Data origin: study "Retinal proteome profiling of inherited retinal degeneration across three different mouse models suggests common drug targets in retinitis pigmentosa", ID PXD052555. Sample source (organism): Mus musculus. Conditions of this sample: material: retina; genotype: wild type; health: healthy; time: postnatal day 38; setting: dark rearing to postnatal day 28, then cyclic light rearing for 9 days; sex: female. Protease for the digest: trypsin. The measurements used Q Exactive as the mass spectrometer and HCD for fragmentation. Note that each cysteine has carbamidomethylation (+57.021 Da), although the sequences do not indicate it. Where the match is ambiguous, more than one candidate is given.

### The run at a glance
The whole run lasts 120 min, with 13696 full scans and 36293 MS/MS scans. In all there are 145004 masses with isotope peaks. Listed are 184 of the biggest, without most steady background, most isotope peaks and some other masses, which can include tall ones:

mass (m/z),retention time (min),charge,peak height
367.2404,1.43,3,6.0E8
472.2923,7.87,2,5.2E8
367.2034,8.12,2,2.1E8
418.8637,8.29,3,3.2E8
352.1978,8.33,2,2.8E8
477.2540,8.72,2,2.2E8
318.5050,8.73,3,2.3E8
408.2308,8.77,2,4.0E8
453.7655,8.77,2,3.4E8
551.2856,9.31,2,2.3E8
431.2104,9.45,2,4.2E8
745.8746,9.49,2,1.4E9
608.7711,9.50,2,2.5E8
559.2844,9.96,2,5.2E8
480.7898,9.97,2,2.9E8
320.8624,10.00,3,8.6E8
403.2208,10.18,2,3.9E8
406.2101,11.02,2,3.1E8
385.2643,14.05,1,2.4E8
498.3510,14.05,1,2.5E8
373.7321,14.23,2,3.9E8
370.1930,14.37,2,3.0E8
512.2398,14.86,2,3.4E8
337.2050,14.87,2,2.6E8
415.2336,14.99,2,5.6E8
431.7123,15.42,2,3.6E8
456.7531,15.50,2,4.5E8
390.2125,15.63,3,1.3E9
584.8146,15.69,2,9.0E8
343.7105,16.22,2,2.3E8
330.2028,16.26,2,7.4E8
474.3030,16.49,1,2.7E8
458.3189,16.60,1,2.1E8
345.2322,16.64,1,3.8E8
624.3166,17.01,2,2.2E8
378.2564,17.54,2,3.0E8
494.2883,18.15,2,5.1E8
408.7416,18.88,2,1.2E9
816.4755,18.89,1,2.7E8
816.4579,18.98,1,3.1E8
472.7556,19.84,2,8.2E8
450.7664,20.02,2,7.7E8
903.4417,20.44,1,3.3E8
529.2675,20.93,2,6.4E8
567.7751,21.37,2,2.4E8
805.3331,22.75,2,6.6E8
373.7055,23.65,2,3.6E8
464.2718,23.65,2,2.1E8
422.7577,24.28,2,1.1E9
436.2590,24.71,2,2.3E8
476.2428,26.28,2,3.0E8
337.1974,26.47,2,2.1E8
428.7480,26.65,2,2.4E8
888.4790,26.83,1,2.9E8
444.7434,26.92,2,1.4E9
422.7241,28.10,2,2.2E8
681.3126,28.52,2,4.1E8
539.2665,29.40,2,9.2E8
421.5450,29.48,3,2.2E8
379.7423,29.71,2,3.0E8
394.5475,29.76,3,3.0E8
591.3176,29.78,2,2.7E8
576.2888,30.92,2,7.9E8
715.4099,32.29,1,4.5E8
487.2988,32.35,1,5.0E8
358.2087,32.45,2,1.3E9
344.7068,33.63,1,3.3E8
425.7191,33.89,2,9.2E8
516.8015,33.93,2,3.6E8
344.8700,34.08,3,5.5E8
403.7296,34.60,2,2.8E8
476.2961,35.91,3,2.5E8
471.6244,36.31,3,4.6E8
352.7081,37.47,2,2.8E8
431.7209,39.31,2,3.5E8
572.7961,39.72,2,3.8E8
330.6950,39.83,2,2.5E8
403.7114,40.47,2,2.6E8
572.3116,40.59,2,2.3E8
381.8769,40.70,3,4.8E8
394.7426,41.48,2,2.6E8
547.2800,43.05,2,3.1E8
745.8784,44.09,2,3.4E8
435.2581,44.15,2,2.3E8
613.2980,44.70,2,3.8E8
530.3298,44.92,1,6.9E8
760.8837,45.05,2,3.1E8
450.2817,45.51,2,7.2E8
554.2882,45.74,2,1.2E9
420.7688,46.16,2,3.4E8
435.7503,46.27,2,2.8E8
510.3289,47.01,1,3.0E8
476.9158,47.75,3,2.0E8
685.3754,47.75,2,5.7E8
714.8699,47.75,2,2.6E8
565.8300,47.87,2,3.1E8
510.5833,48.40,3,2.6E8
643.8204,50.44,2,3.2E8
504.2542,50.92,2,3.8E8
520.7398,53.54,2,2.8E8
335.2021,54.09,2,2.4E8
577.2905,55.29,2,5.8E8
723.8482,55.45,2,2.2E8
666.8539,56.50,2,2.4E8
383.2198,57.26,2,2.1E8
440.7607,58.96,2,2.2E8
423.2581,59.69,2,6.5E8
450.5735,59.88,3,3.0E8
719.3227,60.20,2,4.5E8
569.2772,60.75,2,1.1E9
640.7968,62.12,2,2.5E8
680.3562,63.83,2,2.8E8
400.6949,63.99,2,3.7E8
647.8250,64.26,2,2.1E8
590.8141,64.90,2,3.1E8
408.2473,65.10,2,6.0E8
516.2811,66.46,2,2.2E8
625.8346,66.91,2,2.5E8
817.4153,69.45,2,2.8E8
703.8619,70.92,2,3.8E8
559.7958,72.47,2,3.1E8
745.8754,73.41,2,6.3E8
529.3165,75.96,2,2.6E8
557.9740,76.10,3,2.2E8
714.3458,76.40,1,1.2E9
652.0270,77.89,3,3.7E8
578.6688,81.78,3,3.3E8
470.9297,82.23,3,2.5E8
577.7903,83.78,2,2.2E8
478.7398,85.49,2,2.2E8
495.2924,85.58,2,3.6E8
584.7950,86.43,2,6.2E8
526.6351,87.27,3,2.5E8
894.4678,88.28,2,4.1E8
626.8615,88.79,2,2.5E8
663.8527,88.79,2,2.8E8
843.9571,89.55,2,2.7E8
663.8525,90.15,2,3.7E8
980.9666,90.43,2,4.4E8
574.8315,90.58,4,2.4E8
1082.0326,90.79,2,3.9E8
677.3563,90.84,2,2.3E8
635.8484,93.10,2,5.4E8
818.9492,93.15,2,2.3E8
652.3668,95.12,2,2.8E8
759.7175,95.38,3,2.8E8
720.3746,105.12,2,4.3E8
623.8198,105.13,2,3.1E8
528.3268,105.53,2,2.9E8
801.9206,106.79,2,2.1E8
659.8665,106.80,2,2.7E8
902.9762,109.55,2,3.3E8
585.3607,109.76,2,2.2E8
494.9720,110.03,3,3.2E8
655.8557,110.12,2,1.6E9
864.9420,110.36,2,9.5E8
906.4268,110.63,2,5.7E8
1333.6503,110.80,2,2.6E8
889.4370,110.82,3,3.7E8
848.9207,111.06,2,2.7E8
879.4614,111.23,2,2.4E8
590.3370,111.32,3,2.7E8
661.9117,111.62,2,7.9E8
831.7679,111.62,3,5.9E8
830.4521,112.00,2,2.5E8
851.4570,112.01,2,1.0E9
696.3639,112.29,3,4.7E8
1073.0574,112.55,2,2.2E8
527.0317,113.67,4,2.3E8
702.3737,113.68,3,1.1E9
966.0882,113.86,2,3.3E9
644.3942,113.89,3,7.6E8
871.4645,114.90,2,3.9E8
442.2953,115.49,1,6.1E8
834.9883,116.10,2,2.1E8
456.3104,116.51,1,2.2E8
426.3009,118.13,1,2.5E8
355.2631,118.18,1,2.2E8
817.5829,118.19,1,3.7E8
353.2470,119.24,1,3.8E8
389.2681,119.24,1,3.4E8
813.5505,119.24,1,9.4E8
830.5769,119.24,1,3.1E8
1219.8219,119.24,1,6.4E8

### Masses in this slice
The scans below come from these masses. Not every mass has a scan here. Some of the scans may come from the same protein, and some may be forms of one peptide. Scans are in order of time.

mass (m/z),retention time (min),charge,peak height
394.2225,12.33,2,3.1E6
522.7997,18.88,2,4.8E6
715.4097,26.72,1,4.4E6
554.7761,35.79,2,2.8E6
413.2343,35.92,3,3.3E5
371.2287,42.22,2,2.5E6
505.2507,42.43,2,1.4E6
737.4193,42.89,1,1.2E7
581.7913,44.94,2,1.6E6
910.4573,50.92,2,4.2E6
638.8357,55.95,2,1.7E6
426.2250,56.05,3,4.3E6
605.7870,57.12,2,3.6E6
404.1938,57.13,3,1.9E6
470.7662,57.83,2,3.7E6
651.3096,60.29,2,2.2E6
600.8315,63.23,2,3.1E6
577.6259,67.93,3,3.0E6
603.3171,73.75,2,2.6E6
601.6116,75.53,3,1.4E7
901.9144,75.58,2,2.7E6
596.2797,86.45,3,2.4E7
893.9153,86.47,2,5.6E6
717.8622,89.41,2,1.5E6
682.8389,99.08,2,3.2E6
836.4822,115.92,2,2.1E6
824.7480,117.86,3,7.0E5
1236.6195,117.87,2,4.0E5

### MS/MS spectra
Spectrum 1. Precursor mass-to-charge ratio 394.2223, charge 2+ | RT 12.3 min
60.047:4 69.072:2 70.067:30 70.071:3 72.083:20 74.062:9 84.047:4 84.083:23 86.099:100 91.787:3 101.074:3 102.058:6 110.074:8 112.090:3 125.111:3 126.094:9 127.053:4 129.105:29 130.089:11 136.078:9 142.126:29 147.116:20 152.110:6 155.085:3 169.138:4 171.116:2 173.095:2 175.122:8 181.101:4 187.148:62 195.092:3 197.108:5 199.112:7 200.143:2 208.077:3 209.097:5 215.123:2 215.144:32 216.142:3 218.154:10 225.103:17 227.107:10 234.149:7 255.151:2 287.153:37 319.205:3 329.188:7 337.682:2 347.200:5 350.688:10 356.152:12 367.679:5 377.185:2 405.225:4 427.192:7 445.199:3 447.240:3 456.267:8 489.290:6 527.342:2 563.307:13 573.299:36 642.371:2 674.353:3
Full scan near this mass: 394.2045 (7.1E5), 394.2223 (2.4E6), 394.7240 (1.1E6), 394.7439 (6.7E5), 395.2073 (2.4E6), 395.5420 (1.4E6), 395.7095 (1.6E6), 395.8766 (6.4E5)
Marked peaks: -
Interpretation: unassigned

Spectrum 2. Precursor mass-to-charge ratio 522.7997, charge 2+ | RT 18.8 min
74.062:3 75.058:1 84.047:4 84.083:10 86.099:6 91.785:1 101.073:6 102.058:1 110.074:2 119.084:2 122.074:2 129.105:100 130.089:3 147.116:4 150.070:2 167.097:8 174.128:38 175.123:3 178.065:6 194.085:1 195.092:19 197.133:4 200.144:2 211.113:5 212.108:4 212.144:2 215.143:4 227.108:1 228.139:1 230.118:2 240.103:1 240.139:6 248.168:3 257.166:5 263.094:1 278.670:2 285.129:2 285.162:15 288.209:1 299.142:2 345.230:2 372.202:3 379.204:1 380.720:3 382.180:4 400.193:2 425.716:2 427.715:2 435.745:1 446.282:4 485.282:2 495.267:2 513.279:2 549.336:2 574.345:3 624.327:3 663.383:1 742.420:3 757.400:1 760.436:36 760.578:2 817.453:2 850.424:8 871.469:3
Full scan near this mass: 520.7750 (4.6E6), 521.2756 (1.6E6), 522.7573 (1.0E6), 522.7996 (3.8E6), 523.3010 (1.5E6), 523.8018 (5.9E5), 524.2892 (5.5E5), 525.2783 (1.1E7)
Marked peaks: y6 = 760.436; b2 = 285.162; immonium L/I = 86.099; y6++ = 380.720; b6 = 742.420; b3 = 372.202; b4 = 485.282; b7++ = 435.745
Interpretation: QRSLEKQR
Confidence: strong, 95%
Protein: A-kinase anchor protein 13 (Akap13, E9Q394)

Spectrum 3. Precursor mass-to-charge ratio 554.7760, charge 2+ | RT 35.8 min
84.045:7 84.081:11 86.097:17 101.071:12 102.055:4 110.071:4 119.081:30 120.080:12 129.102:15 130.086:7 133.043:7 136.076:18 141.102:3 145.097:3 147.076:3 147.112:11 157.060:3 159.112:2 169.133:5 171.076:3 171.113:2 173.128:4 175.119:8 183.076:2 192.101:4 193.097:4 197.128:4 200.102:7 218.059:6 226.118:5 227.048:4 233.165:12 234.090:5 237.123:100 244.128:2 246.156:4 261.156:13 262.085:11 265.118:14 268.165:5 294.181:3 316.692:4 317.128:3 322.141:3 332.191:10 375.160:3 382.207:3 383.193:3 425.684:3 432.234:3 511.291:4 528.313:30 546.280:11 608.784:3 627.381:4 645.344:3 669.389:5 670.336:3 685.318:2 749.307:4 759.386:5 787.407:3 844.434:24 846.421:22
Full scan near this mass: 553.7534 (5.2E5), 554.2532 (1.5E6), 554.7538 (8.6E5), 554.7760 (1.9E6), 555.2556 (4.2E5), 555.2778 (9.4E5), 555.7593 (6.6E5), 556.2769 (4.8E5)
Marked peaks: a2 = 237.123; y5 = 528.313; y8 = 844.434; immonium Y = 136.076; y1-H2O = 129.102; b2 = 265.118; y2 = 261.156; immonium K-NH3 = 84.081; y1 = 147.112; y3 = 332.191; y1-NH3 = 130.086; immonium C(cam) = 133.043; internal-GC = 218.059; internal-PVA = 268.165; internal-VP-CO = 169.133; y6 = 627.381; internal-VP = 197.128; y5-NH3 = 511.291; internal-PVAN = 382.207; y7 = 787.407; b3 = 322.141; internal-GCV = 317.128; y2-NH3 = 244.128; internal-VA = 171.113
Interpretation: TYGCVPVANK
Confidence: very strong, 99%
Protein: Sperm-associated antigen 7 (Spag7, Q7TNE3)
Looks chimeric with: TCSNVNWAR/2 at m/z 554.25, with y1 = 175.119; y2 = 246.156; b2 = 262.085; y3 = 432.234; y4 = 546.280; y5 = 645.344; y6 = 759.386; y7 = 846.421

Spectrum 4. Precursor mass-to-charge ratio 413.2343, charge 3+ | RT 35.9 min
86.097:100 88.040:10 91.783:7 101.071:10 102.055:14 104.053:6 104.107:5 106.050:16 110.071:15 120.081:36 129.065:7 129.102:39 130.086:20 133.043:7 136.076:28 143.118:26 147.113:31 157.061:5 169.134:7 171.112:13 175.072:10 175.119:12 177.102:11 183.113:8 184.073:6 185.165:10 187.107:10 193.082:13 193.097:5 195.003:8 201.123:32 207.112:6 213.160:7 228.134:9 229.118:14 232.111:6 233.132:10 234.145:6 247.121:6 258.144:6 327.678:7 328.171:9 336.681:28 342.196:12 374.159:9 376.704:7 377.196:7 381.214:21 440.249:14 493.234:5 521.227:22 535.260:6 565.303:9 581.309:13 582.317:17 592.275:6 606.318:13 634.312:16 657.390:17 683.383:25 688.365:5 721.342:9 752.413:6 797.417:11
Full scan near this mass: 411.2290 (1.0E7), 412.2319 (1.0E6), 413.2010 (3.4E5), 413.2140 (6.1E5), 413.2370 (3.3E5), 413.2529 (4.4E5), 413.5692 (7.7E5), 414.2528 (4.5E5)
Marked peaks: immonium L/I = 86.097; y1-H2O = 129.102; a2 = 201.123; y1 = 147.113; y6 = 683.383; y1-NH3 = 130.086; b2 = 229.118; immonium E = 102.055; y6++ = 342.196; y7 = 797.417; y2-NH3 = 187.107
Interpretation: VEVLNPPREGK
Confidence: strong, 90%
Protein: Ubiquitin-like domain-containing CTD phosphatase 1 (Ublcp1, Q8BGR9)

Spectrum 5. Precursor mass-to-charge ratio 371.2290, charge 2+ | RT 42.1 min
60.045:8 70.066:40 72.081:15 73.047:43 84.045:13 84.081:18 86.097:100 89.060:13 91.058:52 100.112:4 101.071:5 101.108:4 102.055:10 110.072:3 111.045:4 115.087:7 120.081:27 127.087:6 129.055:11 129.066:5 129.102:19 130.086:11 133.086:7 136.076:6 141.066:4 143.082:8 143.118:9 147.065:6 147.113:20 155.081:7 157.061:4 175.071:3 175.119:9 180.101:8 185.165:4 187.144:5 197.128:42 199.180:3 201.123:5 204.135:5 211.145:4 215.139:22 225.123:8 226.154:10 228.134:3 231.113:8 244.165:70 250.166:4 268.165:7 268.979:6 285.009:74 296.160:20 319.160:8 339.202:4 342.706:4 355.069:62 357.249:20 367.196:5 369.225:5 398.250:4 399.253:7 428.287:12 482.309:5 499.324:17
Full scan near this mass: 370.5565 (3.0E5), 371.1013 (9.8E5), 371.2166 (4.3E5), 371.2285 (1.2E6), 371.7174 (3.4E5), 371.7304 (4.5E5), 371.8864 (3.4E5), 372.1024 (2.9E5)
Marked peaks: immonium L/I = 86.097; y2 = 244.165; immonium P = 70.066; a2 = 215.139; y3 = 357.249; b3-H2O = 296.160; y1 = 147.113; y1-H2O = 129.102; immonium K-NH3 = 84.081; y5 = 499.324; immonium E-H2O = 84.045; y4 = 428.287; y1-NH3 = 130.086; y2-H2O = 226.154; a1 = 102.055; b2-H2O = 225.123; b4-H2O = 367.196; y5++ = 250.166; immonium K = 101.108
Interpretation: ELAALPK
Confidence: very strong, 99%
Protein: Leucine-rich repeat-containing protein 59 (Lrrc59, Q922Q8)

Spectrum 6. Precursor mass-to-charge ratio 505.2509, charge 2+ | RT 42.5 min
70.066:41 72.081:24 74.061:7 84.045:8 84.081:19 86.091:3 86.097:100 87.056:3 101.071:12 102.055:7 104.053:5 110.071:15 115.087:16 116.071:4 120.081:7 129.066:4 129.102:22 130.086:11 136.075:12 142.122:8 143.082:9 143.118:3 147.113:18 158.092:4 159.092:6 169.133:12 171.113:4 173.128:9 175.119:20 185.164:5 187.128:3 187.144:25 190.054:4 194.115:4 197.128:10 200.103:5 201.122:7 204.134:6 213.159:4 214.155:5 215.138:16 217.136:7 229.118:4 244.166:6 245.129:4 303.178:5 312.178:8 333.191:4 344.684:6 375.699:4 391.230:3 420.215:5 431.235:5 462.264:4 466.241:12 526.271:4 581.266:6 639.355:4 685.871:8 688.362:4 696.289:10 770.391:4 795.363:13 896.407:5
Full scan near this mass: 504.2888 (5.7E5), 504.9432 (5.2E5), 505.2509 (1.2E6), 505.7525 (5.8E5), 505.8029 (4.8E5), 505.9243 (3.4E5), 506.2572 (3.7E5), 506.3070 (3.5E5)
Marked peaks: immonium L/I = 86.097; a2 = 187.144; immonium V = 72.081; y1 = 175.119; b2 = 215.138; y7 = 795.363; immonium Y = 136.075; internal-GA-CO = 101.071; y4 = 466.241; b2-H2O = 197.128; y6 = 696.289; internal-TV-CO = 173.128; internal-TV = 201.122; immonium T = 74.061; y5 = 581.266; y8 = 896.407; y3 = 303.178; internal-GA = 129.066; y1-NH3 = 158.092
Interpretation: ITVDDYGAR
Confidence: very strong, 99%
Protein: Pikachurin (Egflam, Q4VBE4)

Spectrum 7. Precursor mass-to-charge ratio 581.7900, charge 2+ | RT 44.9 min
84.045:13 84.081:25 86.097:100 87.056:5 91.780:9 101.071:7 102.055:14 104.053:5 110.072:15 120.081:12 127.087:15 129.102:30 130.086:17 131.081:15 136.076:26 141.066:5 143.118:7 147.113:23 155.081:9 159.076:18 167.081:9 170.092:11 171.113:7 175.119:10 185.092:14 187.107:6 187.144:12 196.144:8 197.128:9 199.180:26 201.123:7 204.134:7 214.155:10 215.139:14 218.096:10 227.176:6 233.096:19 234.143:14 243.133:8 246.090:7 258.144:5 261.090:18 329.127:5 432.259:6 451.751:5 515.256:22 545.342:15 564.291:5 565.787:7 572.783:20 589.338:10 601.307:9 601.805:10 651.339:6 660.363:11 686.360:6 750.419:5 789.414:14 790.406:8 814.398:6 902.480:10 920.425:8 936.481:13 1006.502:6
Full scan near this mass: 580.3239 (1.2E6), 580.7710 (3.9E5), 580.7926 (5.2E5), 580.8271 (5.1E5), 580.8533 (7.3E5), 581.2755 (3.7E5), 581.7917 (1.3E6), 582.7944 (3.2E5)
Marked peaks: immonium L/I = 86.097; y1-H2O = 129.102; immonium K-NH3 = 84.081; y1 = 147.113; parent-H2O++ = 572.783; a2 = 233.096; b2 = 261.090; y1-NH3 = 130.086; y4 = 545.342; y6 = 789.414; a1 = 102.055; immonium E-H2O = 84.045; y5 = 660.363; y7 = 902.480; y3 = 432.259; y7++ = 451.751; immonium M = 104.053; y2-H2O = 258.144
Interpretation: EMLEDIREK
Confidence: very strong, 99%
Protein: BBSome complex member BBS1 (Bbs1, Q3V3N7)

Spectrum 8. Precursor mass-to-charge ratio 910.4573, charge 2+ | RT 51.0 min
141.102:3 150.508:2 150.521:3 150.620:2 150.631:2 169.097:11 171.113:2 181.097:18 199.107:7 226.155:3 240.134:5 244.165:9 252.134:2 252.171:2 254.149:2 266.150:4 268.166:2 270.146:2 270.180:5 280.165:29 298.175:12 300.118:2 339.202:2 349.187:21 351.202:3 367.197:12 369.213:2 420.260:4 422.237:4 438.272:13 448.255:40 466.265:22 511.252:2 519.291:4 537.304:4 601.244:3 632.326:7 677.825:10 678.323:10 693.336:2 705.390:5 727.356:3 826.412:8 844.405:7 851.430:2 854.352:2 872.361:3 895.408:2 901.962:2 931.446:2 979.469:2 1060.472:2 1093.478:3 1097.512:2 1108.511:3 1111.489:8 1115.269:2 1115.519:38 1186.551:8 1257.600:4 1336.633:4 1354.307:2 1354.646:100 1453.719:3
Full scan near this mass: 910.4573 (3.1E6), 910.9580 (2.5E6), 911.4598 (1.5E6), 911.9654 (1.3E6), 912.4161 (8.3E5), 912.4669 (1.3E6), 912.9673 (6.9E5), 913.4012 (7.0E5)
Marked peaks: y14 = 1354.646; b5-H2O = 448.255; y11 = 1115.519; internal-PTV-H2O = 280.165; b5 = 466.265; b4-H2O = 349.187; internal-PT-H2O = 181.097; a5 = 438.272; internal-PTV = 298.175; b4 = 367.197; b2 = 169.097; y14++ M+1 = 678.323; y14++ = 677.825; y2 = 244.165; y17++ = 826.412; y12 = 1186.551; y6 = 632.326; internal-PT = 199.107; y8 = 844.405; internal-PAA = 240.134; b8 = 705.390; y13 = 1257.600; internal-PTVPAA = 537.304; y14-H2O = 1336.633; b3 = 266.150; a2 = 141.102; internal-PDATSE = 601.244; y15 = 1453.719; y2-H2O = 226.155; y15++ = 727.356; internal-PT-CO = 171.113; internal-APTV = 369.213; internal-SPD = 300.118; a4 = 339.202; internal-APT = 270.146; internal-VPA = 268.166; y9 = 931.446; internal-PAAPSS = 511.252; internal-APT-H2O = 252.134; y11-H2O = 1097.512
Interpretation: PAPTVPAAPSSPDATSEPK
Confidence: very strong, 99%
Protein: Cell cycle exit and neuronal differentiation protein 1 (Cend1, Q9JKC6)

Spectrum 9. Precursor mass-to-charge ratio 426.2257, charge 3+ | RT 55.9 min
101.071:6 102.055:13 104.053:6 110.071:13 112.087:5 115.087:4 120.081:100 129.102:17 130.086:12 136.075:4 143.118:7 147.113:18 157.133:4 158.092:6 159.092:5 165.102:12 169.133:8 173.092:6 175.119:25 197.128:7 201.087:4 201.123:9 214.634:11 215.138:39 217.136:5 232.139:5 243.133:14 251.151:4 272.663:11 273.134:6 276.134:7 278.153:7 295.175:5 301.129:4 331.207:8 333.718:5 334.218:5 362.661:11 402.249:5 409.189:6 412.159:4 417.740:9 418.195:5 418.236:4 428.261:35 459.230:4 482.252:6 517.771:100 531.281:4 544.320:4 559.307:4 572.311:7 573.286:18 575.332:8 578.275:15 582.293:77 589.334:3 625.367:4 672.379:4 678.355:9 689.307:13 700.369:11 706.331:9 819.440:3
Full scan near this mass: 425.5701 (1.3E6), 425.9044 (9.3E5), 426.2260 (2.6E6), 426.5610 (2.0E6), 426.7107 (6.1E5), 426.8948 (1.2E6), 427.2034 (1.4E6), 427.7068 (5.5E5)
Marked peaks: y8++ = 517.771; immonium F = 120.081; y9++ = 582.293; a2 = 215.138; y1 = 175.119; y9-H2O++ = 573.286; b2 = 243.133; immonium E = 102.055; y5 = 678.355; internal-EA-CO = 173.092; y1-NH3 = 158.092; y7++ = 482.252; immonium R-NH3 = 112.087; y3 = 402.249; internal-EA = 201.087
Interpretation: LEAERFENLR
Confidence: very strong, 99%
Protein: Serine--tRNA ligase, cytoplasmic (Sars1, P26638)

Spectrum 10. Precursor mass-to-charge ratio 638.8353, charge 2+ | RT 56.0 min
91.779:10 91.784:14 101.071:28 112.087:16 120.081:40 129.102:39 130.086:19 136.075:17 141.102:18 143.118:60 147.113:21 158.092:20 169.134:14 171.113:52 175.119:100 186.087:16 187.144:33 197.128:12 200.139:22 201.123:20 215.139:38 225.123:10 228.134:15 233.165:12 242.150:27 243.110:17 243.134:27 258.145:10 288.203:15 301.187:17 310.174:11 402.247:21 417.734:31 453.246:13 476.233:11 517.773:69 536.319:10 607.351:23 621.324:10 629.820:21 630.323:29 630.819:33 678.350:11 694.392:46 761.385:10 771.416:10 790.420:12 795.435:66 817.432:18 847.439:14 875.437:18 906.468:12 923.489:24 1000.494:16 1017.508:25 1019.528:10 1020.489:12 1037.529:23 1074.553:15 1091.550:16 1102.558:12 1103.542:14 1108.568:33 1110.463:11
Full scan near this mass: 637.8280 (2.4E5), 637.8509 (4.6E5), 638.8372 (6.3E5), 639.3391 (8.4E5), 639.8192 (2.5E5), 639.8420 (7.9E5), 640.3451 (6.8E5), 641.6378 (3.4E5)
Same neutral mass as scan 9, at another charge and at about the same time. Recurring here: scan 9's b2, y1, y3, y5 and y8++.
Marked peaks: y1 = 175.119; y8++ = 517.773; immonium F = 120.081; a2 = 215.139; parent-NH3++ M+1 = 630.819; y6++ = 417.734; parent-NH3++ = 630.323; b2 = 243.134; y8-NH3 = 1017.508; y3 = 402.247; y1-NH3 = 158.092; b7 = 875.437; y6-NH3 = 817.432; immonium R-NH3 = 112.087; a9 = 1074.553; y2 = 288.203; b9 = 1102.558; y5 = 678.350; b2-H2O = 225.123
Interpretation: LEAERFENLR
Confidence: very strong, 99%
Protein: Serine--tRNA ligase, cytoplasmic (Sars1, P26638)

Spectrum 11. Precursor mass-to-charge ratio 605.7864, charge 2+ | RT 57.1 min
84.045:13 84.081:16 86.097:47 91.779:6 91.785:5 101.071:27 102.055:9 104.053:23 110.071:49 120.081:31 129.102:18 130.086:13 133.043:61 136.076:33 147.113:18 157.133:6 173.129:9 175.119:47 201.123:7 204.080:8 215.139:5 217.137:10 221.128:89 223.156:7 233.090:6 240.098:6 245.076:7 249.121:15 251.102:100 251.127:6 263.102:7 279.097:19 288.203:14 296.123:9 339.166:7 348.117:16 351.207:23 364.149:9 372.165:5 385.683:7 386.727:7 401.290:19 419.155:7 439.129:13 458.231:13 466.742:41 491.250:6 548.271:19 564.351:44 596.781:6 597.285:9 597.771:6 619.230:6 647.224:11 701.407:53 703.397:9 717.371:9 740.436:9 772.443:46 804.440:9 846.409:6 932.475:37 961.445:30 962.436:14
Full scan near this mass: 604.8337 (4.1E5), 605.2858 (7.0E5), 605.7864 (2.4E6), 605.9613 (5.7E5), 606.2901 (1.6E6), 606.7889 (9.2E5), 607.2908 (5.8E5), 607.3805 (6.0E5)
Marked peaks: a2 = 251.102; immonium C(cam) = 133.043; y5 = 701.407; immonium H = 110.071; immonium L/I = 86.097; y1 = 175.119; y6 = 772.443; y4 = 564.351; y7++ = 466.742; y7 = 932.475; immonium Y = 136.076; y5++ = 351.207; y3 = 401.290; b2 = 279.097; y8++ = 548.271; y2 = 288.203; b3 = 439.129; y7-NH3++ = 458.231; b5 = 647.224; y6++ = 386.727; a5 = 619.230; parent-H2O++ = 596.781; internal-AHY = 372.165
Interpretation: DYCAHYLIR
Confidence: very strong, 99%
Protein: NADH dehydrogenase [ubiquinone] 1 beta subcomplex subunit 7 (Ndufb7, Q9CR61)

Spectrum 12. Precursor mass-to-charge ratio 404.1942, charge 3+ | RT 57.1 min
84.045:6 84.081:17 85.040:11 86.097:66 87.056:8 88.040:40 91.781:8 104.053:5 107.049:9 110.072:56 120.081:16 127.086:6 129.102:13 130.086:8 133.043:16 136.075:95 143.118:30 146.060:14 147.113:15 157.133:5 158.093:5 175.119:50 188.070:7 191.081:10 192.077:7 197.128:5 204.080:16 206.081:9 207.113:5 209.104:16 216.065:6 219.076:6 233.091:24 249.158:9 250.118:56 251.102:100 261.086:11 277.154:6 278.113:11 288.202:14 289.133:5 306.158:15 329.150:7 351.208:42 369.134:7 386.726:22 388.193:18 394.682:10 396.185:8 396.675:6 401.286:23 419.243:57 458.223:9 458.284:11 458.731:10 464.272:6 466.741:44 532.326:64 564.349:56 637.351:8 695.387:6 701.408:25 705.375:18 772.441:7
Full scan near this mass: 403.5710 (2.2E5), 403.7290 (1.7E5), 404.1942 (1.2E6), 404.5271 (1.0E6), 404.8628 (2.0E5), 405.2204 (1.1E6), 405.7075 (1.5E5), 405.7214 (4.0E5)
Same neutral mass as scan 11, at another charge and at about the same time. The peaks in common include scan 11's y2, y3, y4, y5, y5++, y6, y6++ and y7++.
Marked peaks: a2 = 251.102; immonium Y = 136.075; immonium L/I = 86.097; immonium H = 110.072; y4 = 564.349; y1 = 175.119; y7++ = 466.741; y5++ = 351.208; a1 = 88.040; y5 = 701.408; y3 = 401.286; y6++ = 386.726; immonium C(cam) = 133.043; internal-AH = 209.104; y2 = 288.202; b2-H2O = 261.086; y7-NH3++ = 458.223; internal-YL-CO = 249.158; internal-CAH = 369.134; y6 = 772.441; internal-YL = 277.154; y1-NH3 = 158.093
Interpretation: DYCAHYLIR
Confidence: very strong, 99%
Protein: NADH dehydrogenase [ubiquinone] 1 beta subcomplex subunit 7 (Ndufb7, Q9CR61)

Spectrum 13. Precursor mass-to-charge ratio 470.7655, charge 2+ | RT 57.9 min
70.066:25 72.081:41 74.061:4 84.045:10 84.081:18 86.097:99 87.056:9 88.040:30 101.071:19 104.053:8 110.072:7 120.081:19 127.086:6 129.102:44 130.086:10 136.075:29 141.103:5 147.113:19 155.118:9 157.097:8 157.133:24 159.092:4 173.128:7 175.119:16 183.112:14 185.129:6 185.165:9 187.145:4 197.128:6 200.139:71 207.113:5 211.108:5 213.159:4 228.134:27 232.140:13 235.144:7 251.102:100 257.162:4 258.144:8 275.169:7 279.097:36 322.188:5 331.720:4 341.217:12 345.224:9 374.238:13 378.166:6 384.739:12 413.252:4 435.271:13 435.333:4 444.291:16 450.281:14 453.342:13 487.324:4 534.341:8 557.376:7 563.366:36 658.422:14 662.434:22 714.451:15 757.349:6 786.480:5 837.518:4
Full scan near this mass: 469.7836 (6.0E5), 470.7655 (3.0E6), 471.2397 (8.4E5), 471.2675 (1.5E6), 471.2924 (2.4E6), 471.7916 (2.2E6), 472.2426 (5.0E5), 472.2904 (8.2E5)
Marked peaks: a2 = 251.102; immonium L/I = 86.097; y1-H2O = 129.102; immonium V = 72.081; y4 = 563.366; b2 = 279.097; a1 = 88.040; immonium Y = 136.075; y5 = 662.434; y1 = 147.113; immonium F = 120.081; immonium K-NH3 = 84.081; y3 = 450.281; y1-NH3 = 130.086; internal-VL-CO = 185.165; b3 = 378.166; y5++ = 331.720; internal-VL = 213.159; y6++ = 413.252
Interpretation: DYVLFRK
Confidence: very strong, 99%
Protein: THUMP domain-containing protein 1 (Thumpd1, Q99J36)

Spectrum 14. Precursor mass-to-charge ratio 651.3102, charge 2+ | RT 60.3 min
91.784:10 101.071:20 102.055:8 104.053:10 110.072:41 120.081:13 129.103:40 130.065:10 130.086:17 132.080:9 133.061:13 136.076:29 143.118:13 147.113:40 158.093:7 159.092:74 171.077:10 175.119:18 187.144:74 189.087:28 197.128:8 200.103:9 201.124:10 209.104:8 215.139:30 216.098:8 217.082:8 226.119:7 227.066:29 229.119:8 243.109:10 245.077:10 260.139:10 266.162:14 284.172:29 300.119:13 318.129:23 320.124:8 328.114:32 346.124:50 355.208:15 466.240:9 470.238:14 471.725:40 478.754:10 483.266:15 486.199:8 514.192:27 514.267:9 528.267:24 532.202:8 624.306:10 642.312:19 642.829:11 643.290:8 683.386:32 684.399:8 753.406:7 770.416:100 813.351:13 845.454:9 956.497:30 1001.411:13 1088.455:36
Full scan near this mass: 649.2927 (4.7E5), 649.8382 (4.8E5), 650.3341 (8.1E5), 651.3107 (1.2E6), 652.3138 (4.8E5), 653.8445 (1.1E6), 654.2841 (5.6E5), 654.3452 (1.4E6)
Marked peaks: y7 = 770.416; immonium W = 159.092; b3 = 346.124; immonium H = 110.072; y1 = 147.113; y1-H2O = 129.103; b3-H2O = 328.114; y6 = 683.386; y8 = 956.497; y2 = 284.172; b2-H2O = 227.066; b4-H2O = 514.192; a3 = 318.129; immonium Q = 101.071; parent-H2O++ = 642.312; y1-NH3 = 130.086; y3 = 355.208; y4 = 483.266; y2-H2O = 266.162; y8-NH3++ = 470.238; b9-NH3 = 1001.411; internal-SI = 201.124; y8++ = 478.754; b2 = 245.077; y4-NH3 = 466.240; internal-QA = 200.103; internal-AH = 209.104; a2 = 217.082; a1 = 102.055; b4 = 532.202
Interpretation: (ac)-SDTWSSIQAHK
Confidence: very strong, 99%
Protein: N(6)-adenosine-methyltransferase catalytic subunit METTL3 (Mettl3, Q8C3P7)

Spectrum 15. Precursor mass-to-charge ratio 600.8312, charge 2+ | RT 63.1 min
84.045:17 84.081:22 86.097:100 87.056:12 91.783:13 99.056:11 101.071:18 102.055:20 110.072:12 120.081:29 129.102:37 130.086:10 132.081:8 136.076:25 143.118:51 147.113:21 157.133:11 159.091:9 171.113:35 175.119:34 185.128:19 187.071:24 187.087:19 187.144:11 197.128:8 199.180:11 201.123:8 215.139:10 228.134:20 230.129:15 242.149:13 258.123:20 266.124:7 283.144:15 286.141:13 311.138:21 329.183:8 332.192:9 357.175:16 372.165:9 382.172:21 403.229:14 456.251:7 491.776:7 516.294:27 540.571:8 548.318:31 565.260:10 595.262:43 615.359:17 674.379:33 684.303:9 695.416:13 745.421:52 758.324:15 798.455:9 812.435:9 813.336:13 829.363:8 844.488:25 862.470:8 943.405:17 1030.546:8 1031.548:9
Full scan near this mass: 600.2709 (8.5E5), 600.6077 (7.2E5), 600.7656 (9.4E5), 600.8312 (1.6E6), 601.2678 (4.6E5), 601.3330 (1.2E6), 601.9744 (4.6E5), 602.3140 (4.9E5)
Marked peaks: immonium L/I = 86.097; y8 = 745.421; a2 = 143.118; y1-H2O = 129.102; b2 = 171.113; y7 = 674.379; y9 = 844.488; immonium K-NH3 = 84.081; y1 = 147.113; b3 = 228.134; immonium E = 102.055; immonium Q = 101.071; immonium E-H2O = 84.045; b4 = 357.175; y4 = 403.229; internal-IAG = 242.149; internal-GEV = 286.141; y1-NH3 = 130.086; y11 M+1 = 1031.548; y3 = 332.192; y11 = 1030.546; y7-NH3++ = 329.183
Interpretation: GLGEVAGTIAGQK
Confidence: very strong, 99%
Protein: N(6)-adenosine-methyltransferase catalytic subunit METTL3 (Mettl3, Q8C3P7)
Looks chimeric with: AWNAYPYCR/2 at m/z 600.77, with y1 = 175.119; b2 = 258.123; b3 = 372.165; y4 = 595.262; y5 = 758.324; y6 = 829.363; y7 = 943.405

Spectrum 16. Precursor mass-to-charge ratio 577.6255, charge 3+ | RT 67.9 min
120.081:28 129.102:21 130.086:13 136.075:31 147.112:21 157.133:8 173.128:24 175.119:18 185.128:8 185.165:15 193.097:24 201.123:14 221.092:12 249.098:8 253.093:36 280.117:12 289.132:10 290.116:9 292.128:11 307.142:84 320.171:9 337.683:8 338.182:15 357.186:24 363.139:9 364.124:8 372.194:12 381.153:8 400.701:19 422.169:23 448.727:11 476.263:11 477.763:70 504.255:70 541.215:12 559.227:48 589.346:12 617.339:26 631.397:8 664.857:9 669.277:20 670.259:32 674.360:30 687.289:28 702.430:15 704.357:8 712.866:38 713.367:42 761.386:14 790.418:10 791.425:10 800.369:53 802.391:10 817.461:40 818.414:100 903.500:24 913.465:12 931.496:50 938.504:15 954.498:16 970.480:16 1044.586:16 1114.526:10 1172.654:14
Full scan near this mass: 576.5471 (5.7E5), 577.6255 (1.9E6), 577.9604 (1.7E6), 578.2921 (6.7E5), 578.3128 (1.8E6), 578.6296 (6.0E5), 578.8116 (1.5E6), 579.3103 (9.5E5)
Marked peaks: b8 = 818.414; y2 = 307.142; b4 = 504.255; y6 = 800.369; b9 = 931.496; y4 = 559.227; b13++ M+1 = 713.367; b13++ = 712.866; internal-HD = 253.093; y5-NH3 = 670.259; b6 = 674.360; y5 = 687.289; immonium F = 120.081; b5 = 617.339; a9 = 903.500; b3 = 357.186; y3 = 422.169; y1-H2O = 129.102; y1 = 147.112; y5-H2O = 669.277; b8-H2O++ = 400.701; b10 = 1044.586; y8 = 970.480; b7 = 761.386; y1-NH3 = 130.086; y4++ = 280.117; y4-H2O = 541.215; b7-H2O++ = 372.194; a5 = 589.346; a4 = 476.263; y2-H2O = 289.132; y10 = 1114.526; a8 = 790.418; y2-NH3 = 290.116; b13-NH3++ = 704.357; internal-QHD = 381.153; b6++ = 337.683
Interpretation: RAEFLGSGLLQHDCK
Confidence: very strong, 99%
Protein: Long-chain-fatty-acid--CoA ligase 6 (Acsl6, Q91WC3)

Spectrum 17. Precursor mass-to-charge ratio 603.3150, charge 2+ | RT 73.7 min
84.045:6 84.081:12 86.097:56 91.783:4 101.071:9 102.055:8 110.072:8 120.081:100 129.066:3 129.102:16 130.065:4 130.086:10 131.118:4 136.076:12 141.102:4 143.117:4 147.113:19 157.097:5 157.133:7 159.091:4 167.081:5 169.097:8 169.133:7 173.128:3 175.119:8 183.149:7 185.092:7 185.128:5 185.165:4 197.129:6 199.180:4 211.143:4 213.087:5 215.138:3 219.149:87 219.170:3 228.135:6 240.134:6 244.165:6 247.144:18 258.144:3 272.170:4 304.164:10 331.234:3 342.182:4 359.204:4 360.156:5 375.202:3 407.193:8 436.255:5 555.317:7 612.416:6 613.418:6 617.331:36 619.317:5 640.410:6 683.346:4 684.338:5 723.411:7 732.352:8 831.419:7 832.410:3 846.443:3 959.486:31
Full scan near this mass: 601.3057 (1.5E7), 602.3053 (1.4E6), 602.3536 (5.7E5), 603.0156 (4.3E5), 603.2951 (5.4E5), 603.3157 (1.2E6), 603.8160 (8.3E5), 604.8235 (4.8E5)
Marked peaks: immonium F = 120.081; a2 = 219.149; immonium L/I = 86.097; y5 = 617.331; y9 = 959.486; y1 = 147.113; b2 = 247.144; y1-H2O = 129.102; immonium K-NH3 = 84.081; b3 = 304.164; y1-NH3 = 130.086; internal-GA-CO = 101.071; y6 = 732.352; y3 = 407.193; immonium E = 102.055; internal-PI-CO = 183.149; internal-DP-CO = 185.092; y7 = 831.419; immonium E-H2O = 84.045; internal-VGA = 228.135; internal-VG = 157.097; internal-DP = 213.087; internal-PI = 211.143; internal-PIM = 342.182; y2-H2O = 258.144; b4 = 375.202; internal-GA = 129.066
Interpretation: FVGAVDPIMEK
Confidence: very strong, 99%
Protein: Argininosuccinate lyase (Asl, Q91YI0)

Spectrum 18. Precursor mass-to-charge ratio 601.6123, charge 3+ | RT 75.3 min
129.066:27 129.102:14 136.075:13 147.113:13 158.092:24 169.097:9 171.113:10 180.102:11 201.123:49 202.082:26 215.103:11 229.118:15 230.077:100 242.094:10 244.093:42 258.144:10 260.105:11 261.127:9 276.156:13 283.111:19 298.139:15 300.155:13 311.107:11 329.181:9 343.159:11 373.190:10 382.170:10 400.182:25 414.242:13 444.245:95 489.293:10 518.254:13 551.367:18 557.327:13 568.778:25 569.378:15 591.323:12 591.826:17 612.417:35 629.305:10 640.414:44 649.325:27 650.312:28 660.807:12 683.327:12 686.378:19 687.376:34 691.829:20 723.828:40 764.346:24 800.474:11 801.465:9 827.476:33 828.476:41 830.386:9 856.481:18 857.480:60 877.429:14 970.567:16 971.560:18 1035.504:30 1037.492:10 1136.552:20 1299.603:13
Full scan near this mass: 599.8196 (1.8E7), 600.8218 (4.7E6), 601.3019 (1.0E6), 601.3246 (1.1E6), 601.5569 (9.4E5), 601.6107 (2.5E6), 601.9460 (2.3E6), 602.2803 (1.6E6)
Marked peaks: b3 = 244.093; y11++ = 723.828; y8 = 1035.504; y10++ = 650.312; b2 = 129.066; y4 = 649.325; y9++ = 568.778; y5 = 764.346; y11-CH4SO++ = 691.829; y9 = 1136.552; y6 = 877.429; y1-H2O = 129.102; internal-ADI = 300.155; immonium Y = 136.075; y8++ = 518.254; y1 = 147.113; y10 = 1299.603; y3 = 489.293
Interpretation: GADIM(ox)YTGTLDCWRK
Confidence: very strong, 99%
Protein: ADP/ATP translocase 1 (Slc25a4, P48962)

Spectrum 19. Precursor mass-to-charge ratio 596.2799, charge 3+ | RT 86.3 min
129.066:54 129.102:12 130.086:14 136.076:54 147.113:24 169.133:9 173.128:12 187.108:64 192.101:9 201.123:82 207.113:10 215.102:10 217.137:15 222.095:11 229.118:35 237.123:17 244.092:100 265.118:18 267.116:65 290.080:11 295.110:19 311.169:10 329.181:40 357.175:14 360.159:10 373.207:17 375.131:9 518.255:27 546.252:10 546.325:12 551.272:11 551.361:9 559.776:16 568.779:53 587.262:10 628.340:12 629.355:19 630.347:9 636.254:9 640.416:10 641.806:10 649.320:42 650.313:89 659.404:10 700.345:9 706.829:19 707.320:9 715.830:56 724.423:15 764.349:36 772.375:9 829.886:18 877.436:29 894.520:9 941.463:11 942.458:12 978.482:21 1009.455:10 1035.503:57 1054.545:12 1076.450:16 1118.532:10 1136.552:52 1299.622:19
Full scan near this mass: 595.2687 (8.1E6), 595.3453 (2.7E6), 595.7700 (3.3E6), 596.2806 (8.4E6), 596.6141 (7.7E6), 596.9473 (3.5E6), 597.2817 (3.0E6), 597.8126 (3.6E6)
Relative to scan 18, the neutral mass is about 16.00 Da lighter. Shared peaks include scan 18's y5, y6, y8, y8++, y9, y9++, y10 and y10++. Shifted by that mass, divided by the ion's charge: that scan's y11++ to 715.830.
Marked peaks: b3 = 244.092; y10++ = 650.313; internal-DI-CO = 201.123; internal-MY-CO = 267.116; y8 = 1035.503; y11++ = 715.830; immonium Y = 136.076; b2 = 129.066; y9++ = 568.779; y9 = 1136.552; y4 = 649.320; a4 = 329.181; y5 = 764.349; internal-DI = 229.118; y6 = 877.436; y8++ = 518.255; y1 = 147.113; y7 = 978.482; internal-MY = 295.110; y10 = 1299.622; y11-H2O++ = 706.829; internal-YT = 265.118; y13++ = 829.886; internal-TGTL = 373.207; internal-YT-CO = 237.123; y9-H2O++ = 559.776; y1-NH3 = 130.086; b4 = 357.175; y1-H2O = 129.102; y9-H2O = 1118.532; internal-DIM = 360.159; y11-NH3++ = 707.320; y12++ = 772.375
Interpretation: GADIMYTGTLDCWRK
Confidence: very strong, 99%
Protein: ADP/ATP translocase 1 (Slc25a4, P48962)

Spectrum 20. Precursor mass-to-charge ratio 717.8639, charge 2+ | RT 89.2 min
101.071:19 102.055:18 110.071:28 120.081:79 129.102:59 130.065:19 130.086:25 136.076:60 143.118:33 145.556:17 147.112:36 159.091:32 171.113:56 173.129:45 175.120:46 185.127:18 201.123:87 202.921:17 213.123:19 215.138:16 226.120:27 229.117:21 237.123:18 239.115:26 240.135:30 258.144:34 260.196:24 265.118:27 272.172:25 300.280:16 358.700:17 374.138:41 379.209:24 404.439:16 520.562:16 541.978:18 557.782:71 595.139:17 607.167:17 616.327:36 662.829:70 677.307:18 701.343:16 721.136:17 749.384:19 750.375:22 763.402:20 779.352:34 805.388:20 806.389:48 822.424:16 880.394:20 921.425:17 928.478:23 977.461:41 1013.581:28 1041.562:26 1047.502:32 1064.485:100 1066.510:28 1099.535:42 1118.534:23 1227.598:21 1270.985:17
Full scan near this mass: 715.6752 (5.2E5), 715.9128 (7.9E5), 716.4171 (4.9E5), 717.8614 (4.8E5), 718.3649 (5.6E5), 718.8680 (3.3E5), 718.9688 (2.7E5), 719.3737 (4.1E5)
Marked peaks: y10 = 1064.485; immonium F = 120.081; b2 = 171.113; y7 = 806.389; y1 = 175.120; y9 = 977.461; b3 = 258.144; a2 = 143.118; b3-H2O = 240.135; y3 = 379.209; y6 = 749.384
Interpretation: GLSISGNGPCLGFR
Confidence: very strong, 99%
Protein: Long-chain-fatty-acid--CoA ligase 6 (Acsl6, Q91WC3)

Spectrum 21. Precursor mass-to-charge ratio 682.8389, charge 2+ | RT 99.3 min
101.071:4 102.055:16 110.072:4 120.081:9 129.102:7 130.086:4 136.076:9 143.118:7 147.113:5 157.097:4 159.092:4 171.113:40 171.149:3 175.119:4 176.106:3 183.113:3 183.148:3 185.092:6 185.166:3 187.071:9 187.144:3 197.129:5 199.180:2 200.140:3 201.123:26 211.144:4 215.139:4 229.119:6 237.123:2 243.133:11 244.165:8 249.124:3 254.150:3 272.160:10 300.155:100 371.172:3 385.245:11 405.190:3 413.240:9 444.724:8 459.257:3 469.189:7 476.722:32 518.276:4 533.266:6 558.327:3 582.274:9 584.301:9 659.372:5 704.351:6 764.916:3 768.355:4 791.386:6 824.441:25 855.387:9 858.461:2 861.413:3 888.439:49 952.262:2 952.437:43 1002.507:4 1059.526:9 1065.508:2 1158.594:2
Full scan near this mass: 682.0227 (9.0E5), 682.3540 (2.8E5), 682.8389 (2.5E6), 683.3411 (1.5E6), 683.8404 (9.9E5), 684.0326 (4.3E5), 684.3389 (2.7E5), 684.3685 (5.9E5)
Marked peaks: b3 = 300.155; y7-CH4SO = 888.439; y7 = 952.437; b2 = 171.113; y7++ = 476.722; immonium E = 102.055; a4 = 385.245; internal-EL = 243.133; a3 = 272.160; y4 = 582.274; b4 = 413.240; y6 = 855.387; internal-GE = 187.071; y7-CH4SO++ = 444.724; a2 = 143.118; y3 = 469.189; y6-CH4SO = 791.386; y5-CH4SO = 704.351; internal-PS = 185.092; y8++ = 533.266; y5 = 768.355; internal-PS-CO = 157.097; internal-EL-CO = 215.139; y4-CH4SO = 518.276; y1 = 175.119; immonium W = 159.092; internal-LP = 211.144; y3-CH4SO = 405.190; internal-LP-CO = 183.148; internal-PSW = 371.172
Interpretation: LGELPSWIM(ox)M(ox)R
Confidence: very strong, 99%
Protein: ATP synthase F(0) complex subunit f, mitochondrial (Atp5mf, P56135)

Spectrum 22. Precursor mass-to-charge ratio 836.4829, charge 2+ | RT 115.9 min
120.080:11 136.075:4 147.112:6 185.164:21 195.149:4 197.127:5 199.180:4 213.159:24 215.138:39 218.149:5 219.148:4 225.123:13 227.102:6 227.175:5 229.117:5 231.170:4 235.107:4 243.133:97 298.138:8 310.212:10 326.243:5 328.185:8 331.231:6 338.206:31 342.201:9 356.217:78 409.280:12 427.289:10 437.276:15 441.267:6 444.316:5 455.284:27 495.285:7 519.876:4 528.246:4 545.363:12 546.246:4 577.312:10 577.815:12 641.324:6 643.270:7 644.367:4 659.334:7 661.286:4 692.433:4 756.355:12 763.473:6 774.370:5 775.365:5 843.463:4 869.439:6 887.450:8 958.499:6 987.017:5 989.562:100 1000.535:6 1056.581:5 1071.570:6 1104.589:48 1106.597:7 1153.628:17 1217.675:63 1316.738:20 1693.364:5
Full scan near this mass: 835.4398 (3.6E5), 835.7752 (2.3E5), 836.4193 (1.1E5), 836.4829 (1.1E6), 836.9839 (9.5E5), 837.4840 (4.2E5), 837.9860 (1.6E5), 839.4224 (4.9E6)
Marked peaks: y9 = 989.562; b2 = 243.133; b3 = 356.217; y11 = 1217.675; y10 = 1104.589; a2 = 215.138; b3-H2O = 338.206; b4 = 455.284; internal-LV = 213.159; internal-LV-CO = 185.164; y12 = 1316.738; b4-H2O = 437.276; b2-H2O = 225.123; y5 = 545.363; immonium F = 120.080; y4-NH3 = 427.289; internal-VLD = 328.185; internal-PEA = 298.138; internal-PEAFTI = 659.334; y9++ = 495.285; internal-LVLD = 441.267; internal-PE = 227.102; y7 = 763.473; y1 = 147.112; y3 = 331.231; internal-LLV = 326.243; y4 = 444.316; internal-LD = 229.117; internal-LL = 227.175; y2 = 218.149; y6 = 692.433; internal-LL-CO = 199.180
Interpretation: ELLVLDPEAFTILAK
Confidence: very strong, 99%
Protein: BBSome complex member BBS1 (Bbs1, Q3V3N7)

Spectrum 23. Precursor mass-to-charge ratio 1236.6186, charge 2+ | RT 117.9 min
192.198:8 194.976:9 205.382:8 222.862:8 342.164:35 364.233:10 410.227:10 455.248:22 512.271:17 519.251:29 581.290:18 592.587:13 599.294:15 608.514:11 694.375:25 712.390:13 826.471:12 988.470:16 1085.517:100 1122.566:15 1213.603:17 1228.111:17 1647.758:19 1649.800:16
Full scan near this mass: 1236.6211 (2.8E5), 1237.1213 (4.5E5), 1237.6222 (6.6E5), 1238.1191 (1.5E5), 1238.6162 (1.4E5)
Marked peaks: y10 = 1085.517; b3 = 342.164; y4 = 519.251; b7-H2O = 694.375; b4 = 455.248; y15 = 1647.758; b6-H2O = 581.290; parent-NH3++ = 1228.111; b5 = 512.271; y11 = 1213.603; y9 = 988.470; b6 = 599.294; y21++ = 1122.566; b7 = 712.390
Interpretation: (ac)-ADLLGSILSSMEKPPSLGDQESR
Confidence: very strong, 99%
Protein: Sperm-associated antigen 7 (Spag7, Q7TNE3)

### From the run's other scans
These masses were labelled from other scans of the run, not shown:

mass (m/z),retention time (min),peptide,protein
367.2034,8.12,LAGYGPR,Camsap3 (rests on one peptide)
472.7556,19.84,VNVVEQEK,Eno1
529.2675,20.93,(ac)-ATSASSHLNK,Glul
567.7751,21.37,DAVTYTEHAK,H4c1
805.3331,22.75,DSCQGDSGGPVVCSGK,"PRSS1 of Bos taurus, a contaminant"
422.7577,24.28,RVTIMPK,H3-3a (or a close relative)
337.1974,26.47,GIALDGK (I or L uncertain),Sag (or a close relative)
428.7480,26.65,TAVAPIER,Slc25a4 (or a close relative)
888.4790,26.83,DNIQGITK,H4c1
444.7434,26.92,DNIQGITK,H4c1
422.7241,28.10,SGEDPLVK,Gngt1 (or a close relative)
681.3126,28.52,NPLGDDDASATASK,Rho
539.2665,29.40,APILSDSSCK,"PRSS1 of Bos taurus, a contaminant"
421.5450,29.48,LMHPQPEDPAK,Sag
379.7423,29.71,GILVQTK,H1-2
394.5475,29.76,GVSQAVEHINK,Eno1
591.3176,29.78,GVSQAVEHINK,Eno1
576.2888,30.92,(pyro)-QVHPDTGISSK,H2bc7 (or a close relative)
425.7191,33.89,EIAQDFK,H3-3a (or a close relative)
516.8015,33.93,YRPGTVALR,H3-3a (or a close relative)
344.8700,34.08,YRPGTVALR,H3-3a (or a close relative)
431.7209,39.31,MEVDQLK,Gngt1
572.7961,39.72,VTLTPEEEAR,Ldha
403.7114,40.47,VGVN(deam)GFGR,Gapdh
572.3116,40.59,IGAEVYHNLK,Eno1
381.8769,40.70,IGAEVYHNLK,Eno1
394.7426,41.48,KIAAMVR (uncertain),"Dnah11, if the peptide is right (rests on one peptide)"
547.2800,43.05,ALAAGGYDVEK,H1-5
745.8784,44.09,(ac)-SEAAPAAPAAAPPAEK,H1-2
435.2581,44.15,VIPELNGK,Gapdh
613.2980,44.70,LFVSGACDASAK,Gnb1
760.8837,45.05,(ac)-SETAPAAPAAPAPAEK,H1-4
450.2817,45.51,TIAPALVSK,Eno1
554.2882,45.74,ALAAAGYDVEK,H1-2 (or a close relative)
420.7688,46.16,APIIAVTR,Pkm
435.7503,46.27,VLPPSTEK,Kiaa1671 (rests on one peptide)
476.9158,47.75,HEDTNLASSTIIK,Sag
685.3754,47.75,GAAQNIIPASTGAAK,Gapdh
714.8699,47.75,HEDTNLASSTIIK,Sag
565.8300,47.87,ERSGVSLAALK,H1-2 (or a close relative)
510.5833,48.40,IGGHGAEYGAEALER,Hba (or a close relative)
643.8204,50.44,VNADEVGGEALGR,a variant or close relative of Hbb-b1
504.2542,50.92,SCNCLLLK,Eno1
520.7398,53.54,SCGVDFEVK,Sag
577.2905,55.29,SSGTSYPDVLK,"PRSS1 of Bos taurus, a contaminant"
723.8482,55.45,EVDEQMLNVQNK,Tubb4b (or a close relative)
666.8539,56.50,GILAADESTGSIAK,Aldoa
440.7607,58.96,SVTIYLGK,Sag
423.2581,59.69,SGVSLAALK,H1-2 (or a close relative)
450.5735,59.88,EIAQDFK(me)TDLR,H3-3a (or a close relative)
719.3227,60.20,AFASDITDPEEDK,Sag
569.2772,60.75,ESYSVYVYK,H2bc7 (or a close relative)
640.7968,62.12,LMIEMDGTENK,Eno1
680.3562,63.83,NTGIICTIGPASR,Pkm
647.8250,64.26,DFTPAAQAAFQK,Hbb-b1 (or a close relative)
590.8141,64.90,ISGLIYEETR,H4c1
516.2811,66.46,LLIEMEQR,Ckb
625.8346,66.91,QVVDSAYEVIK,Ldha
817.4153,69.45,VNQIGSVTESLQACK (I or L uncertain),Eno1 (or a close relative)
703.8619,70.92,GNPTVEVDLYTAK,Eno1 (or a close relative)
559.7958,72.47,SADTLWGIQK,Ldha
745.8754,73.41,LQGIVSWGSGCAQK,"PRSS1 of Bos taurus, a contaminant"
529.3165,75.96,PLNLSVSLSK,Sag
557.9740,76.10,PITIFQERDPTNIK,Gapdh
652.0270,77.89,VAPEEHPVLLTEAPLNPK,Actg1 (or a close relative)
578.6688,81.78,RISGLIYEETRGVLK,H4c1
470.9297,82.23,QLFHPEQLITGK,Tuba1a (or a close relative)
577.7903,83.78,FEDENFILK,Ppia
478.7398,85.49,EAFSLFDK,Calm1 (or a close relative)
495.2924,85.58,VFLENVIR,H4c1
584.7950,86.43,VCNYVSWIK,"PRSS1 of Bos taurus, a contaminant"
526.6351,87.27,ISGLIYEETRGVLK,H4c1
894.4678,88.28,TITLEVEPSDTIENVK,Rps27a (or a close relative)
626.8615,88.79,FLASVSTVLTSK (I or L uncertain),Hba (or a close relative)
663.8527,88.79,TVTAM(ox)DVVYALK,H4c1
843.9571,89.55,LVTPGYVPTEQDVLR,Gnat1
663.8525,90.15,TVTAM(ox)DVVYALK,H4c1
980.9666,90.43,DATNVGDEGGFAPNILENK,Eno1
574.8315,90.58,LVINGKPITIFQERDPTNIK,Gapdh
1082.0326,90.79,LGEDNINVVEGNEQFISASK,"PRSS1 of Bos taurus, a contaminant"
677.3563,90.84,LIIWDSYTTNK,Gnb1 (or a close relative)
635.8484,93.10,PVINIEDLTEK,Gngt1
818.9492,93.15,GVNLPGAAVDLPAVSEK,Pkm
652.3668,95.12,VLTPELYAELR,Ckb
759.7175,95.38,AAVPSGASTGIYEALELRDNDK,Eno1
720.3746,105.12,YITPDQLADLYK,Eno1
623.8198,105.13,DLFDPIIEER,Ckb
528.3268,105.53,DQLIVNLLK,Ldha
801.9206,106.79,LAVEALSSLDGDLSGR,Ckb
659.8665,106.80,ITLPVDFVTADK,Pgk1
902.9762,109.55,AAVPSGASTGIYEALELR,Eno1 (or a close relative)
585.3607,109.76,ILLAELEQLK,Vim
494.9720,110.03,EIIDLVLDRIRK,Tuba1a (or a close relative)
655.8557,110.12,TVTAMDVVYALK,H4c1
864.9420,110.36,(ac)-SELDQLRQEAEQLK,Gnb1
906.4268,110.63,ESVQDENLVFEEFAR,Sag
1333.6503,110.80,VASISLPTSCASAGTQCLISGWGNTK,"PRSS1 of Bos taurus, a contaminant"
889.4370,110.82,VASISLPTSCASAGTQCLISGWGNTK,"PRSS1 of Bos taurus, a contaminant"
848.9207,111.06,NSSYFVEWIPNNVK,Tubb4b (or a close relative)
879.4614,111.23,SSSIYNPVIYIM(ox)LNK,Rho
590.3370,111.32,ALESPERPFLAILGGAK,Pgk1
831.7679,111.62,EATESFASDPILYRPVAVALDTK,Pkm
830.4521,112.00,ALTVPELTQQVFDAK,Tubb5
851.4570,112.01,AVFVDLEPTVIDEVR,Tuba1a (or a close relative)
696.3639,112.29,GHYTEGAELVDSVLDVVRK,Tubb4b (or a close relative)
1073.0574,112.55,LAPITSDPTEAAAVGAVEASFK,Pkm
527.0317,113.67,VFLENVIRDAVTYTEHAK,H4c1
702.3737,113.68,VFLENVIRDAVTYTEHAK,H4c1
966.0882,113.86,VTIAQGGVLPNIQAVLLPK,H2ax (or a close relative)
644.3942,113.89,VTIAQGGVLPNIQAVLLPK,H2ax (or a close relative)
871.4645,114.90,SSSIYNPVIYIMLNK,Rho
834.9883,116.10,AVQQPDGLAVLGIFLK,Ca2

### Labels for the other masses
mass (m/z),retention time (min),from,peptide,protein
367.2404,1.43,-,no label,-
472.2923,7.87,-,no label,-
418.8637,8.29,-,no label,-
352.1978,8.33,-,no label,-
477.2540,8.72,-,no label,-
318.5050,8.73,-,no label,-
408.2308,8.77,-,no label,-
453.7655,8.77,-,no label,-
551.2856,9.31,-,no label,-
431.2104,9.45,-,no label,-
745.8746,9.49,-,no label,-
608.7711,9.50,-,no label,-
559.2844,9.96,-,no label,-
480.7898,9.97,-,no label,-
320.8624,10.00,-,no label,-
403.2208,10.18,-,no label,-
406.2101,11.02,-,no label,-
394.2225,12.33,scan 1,no label,-
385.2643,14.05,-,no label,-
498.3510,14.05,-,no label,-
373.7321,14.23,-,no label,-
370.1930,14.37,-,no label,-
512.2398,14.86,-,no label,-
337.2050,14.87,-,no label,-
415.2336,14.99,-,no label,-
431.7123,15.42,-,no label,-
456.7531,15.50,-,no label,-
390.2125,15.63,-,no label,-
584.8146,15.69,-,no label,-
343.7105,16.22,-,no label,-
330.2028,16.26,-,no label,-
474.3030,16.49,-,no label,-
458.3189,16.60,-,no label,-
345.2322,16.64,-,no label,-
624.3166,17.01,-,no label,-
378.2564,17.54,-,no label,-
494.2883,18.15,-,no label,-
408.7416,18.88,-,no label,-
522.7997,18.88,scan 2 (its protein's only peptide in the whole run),QRSLEKQR,Akap13 (rests on one peptide)
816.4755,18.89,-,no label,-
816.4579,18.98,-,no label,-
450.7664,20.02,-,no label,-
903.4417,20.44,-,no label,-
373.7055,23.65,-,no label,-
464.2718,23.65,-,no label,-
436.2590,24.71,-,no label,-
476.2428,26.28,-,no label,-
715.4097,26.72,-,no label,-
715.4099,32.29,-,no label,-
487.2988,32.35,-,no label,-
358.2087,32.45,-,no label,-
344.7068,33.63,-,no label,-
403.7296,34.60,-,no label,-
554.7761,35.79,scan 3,TYGCVPVANK,Spag7
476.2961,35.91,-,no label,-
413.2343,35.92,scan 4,VEVLNPPREGK,Ublcp1
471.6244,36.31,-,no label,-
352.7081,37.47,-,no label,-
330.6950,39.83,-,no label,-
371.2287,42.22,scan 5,ELAALPK,Lrrc59
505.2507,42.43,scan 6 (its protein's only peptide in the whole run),ITVDDYGAR,Egflam (rests on one peptide)
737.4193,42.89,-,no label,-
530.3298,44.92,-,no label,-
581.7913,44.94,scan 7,EMLEDIREK,Bbs1
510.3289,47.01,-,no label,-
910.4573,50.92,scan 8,PAPTVPAAPSSPDATSEPK,Cend1
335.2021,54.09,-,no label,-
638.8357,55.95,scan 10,LEAERFENLR,Sars1
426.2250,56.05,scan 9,LEAERFENLR,Sars1
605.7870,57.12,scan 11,DYCAHYLIR,Ndufb7
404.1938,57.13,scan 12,DYCAHYLIR,Ndufb7
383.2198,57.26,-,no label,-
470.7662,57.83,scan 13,DYVLFRK,Thumpd1
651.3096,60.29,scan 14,(ac)-SDTWSSIQAHK,Mettl3
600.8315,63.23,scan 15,GLGEVAGTIAGQK,Mettl3
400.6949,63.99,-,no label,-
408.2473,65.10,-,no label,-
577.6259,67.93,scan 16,RAEFLGSGLLQHDCK,Acsl6
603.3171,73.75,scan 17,FVGAVDPIMEK,Asl
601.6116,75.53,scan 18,GADIM(ox)YTGTLDCWRK,Slc25a4
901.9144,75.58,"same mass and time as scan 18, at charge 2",GADIM(ox)YTGTLDCWRK,Slc25a4
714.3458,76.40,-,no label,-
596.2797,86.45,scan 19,GADIMYTGTLDCWRK,Slc25a4
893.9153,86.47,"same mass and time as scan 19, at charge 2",GADIMYTGTLDCWRK,Slc25a4
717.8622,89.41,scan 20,GLSISGNGPCLGFR,Acsl6
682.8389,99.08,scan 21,LGELPSWIM(ox)M(ox)R,Atp5mf
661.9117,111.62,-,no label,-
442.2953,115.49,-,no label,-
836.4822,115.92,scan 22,ELLVLDPEAFTILAK,Bbs1
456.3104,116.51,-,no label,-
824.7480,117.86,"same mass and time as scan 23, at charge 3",(ac)-ADLLGSILSSMEKPPSLGDQESR,Spag7
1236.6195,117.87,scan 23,(ac)-ADLLGSILSSMEKPPSLGDQESR,Spag7
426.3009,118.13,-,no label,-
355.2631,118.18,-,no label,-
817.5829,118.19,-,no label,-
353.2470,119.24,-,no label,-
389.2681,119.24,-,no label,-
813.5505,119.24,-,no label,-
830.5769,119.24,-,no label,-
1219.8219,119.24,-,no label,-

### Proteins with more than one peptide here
- Scans 3 and 23: 2 peptides of Sperm-associated antigen 7 (Spag7, Q7TNE3). These scans cover residues 2-24 and 188-197 of its 227 residues.
- Scans 7 and 22: 2 peptides of BBSome complex member BBS1 (Bbs1, Q3V3N7). These scans cover residues 154-162 and 227-241 of its 593 residues.
- Scans 14 and 15: 2 peptides of N(6)-adenosine-methyltransferase catalytic subunit METTL3 (Mettl3, Q8C3P7). These scans cover residues 2-12 and 165-177 of its 580 residues.
- Scans 16 and 20: 2 peptides of Long-chain-fatty-acid--CoA ligase 6 (Acsl6, Q91WC3). These scans cover residues 99-112 and 129-143 of its 697 residues.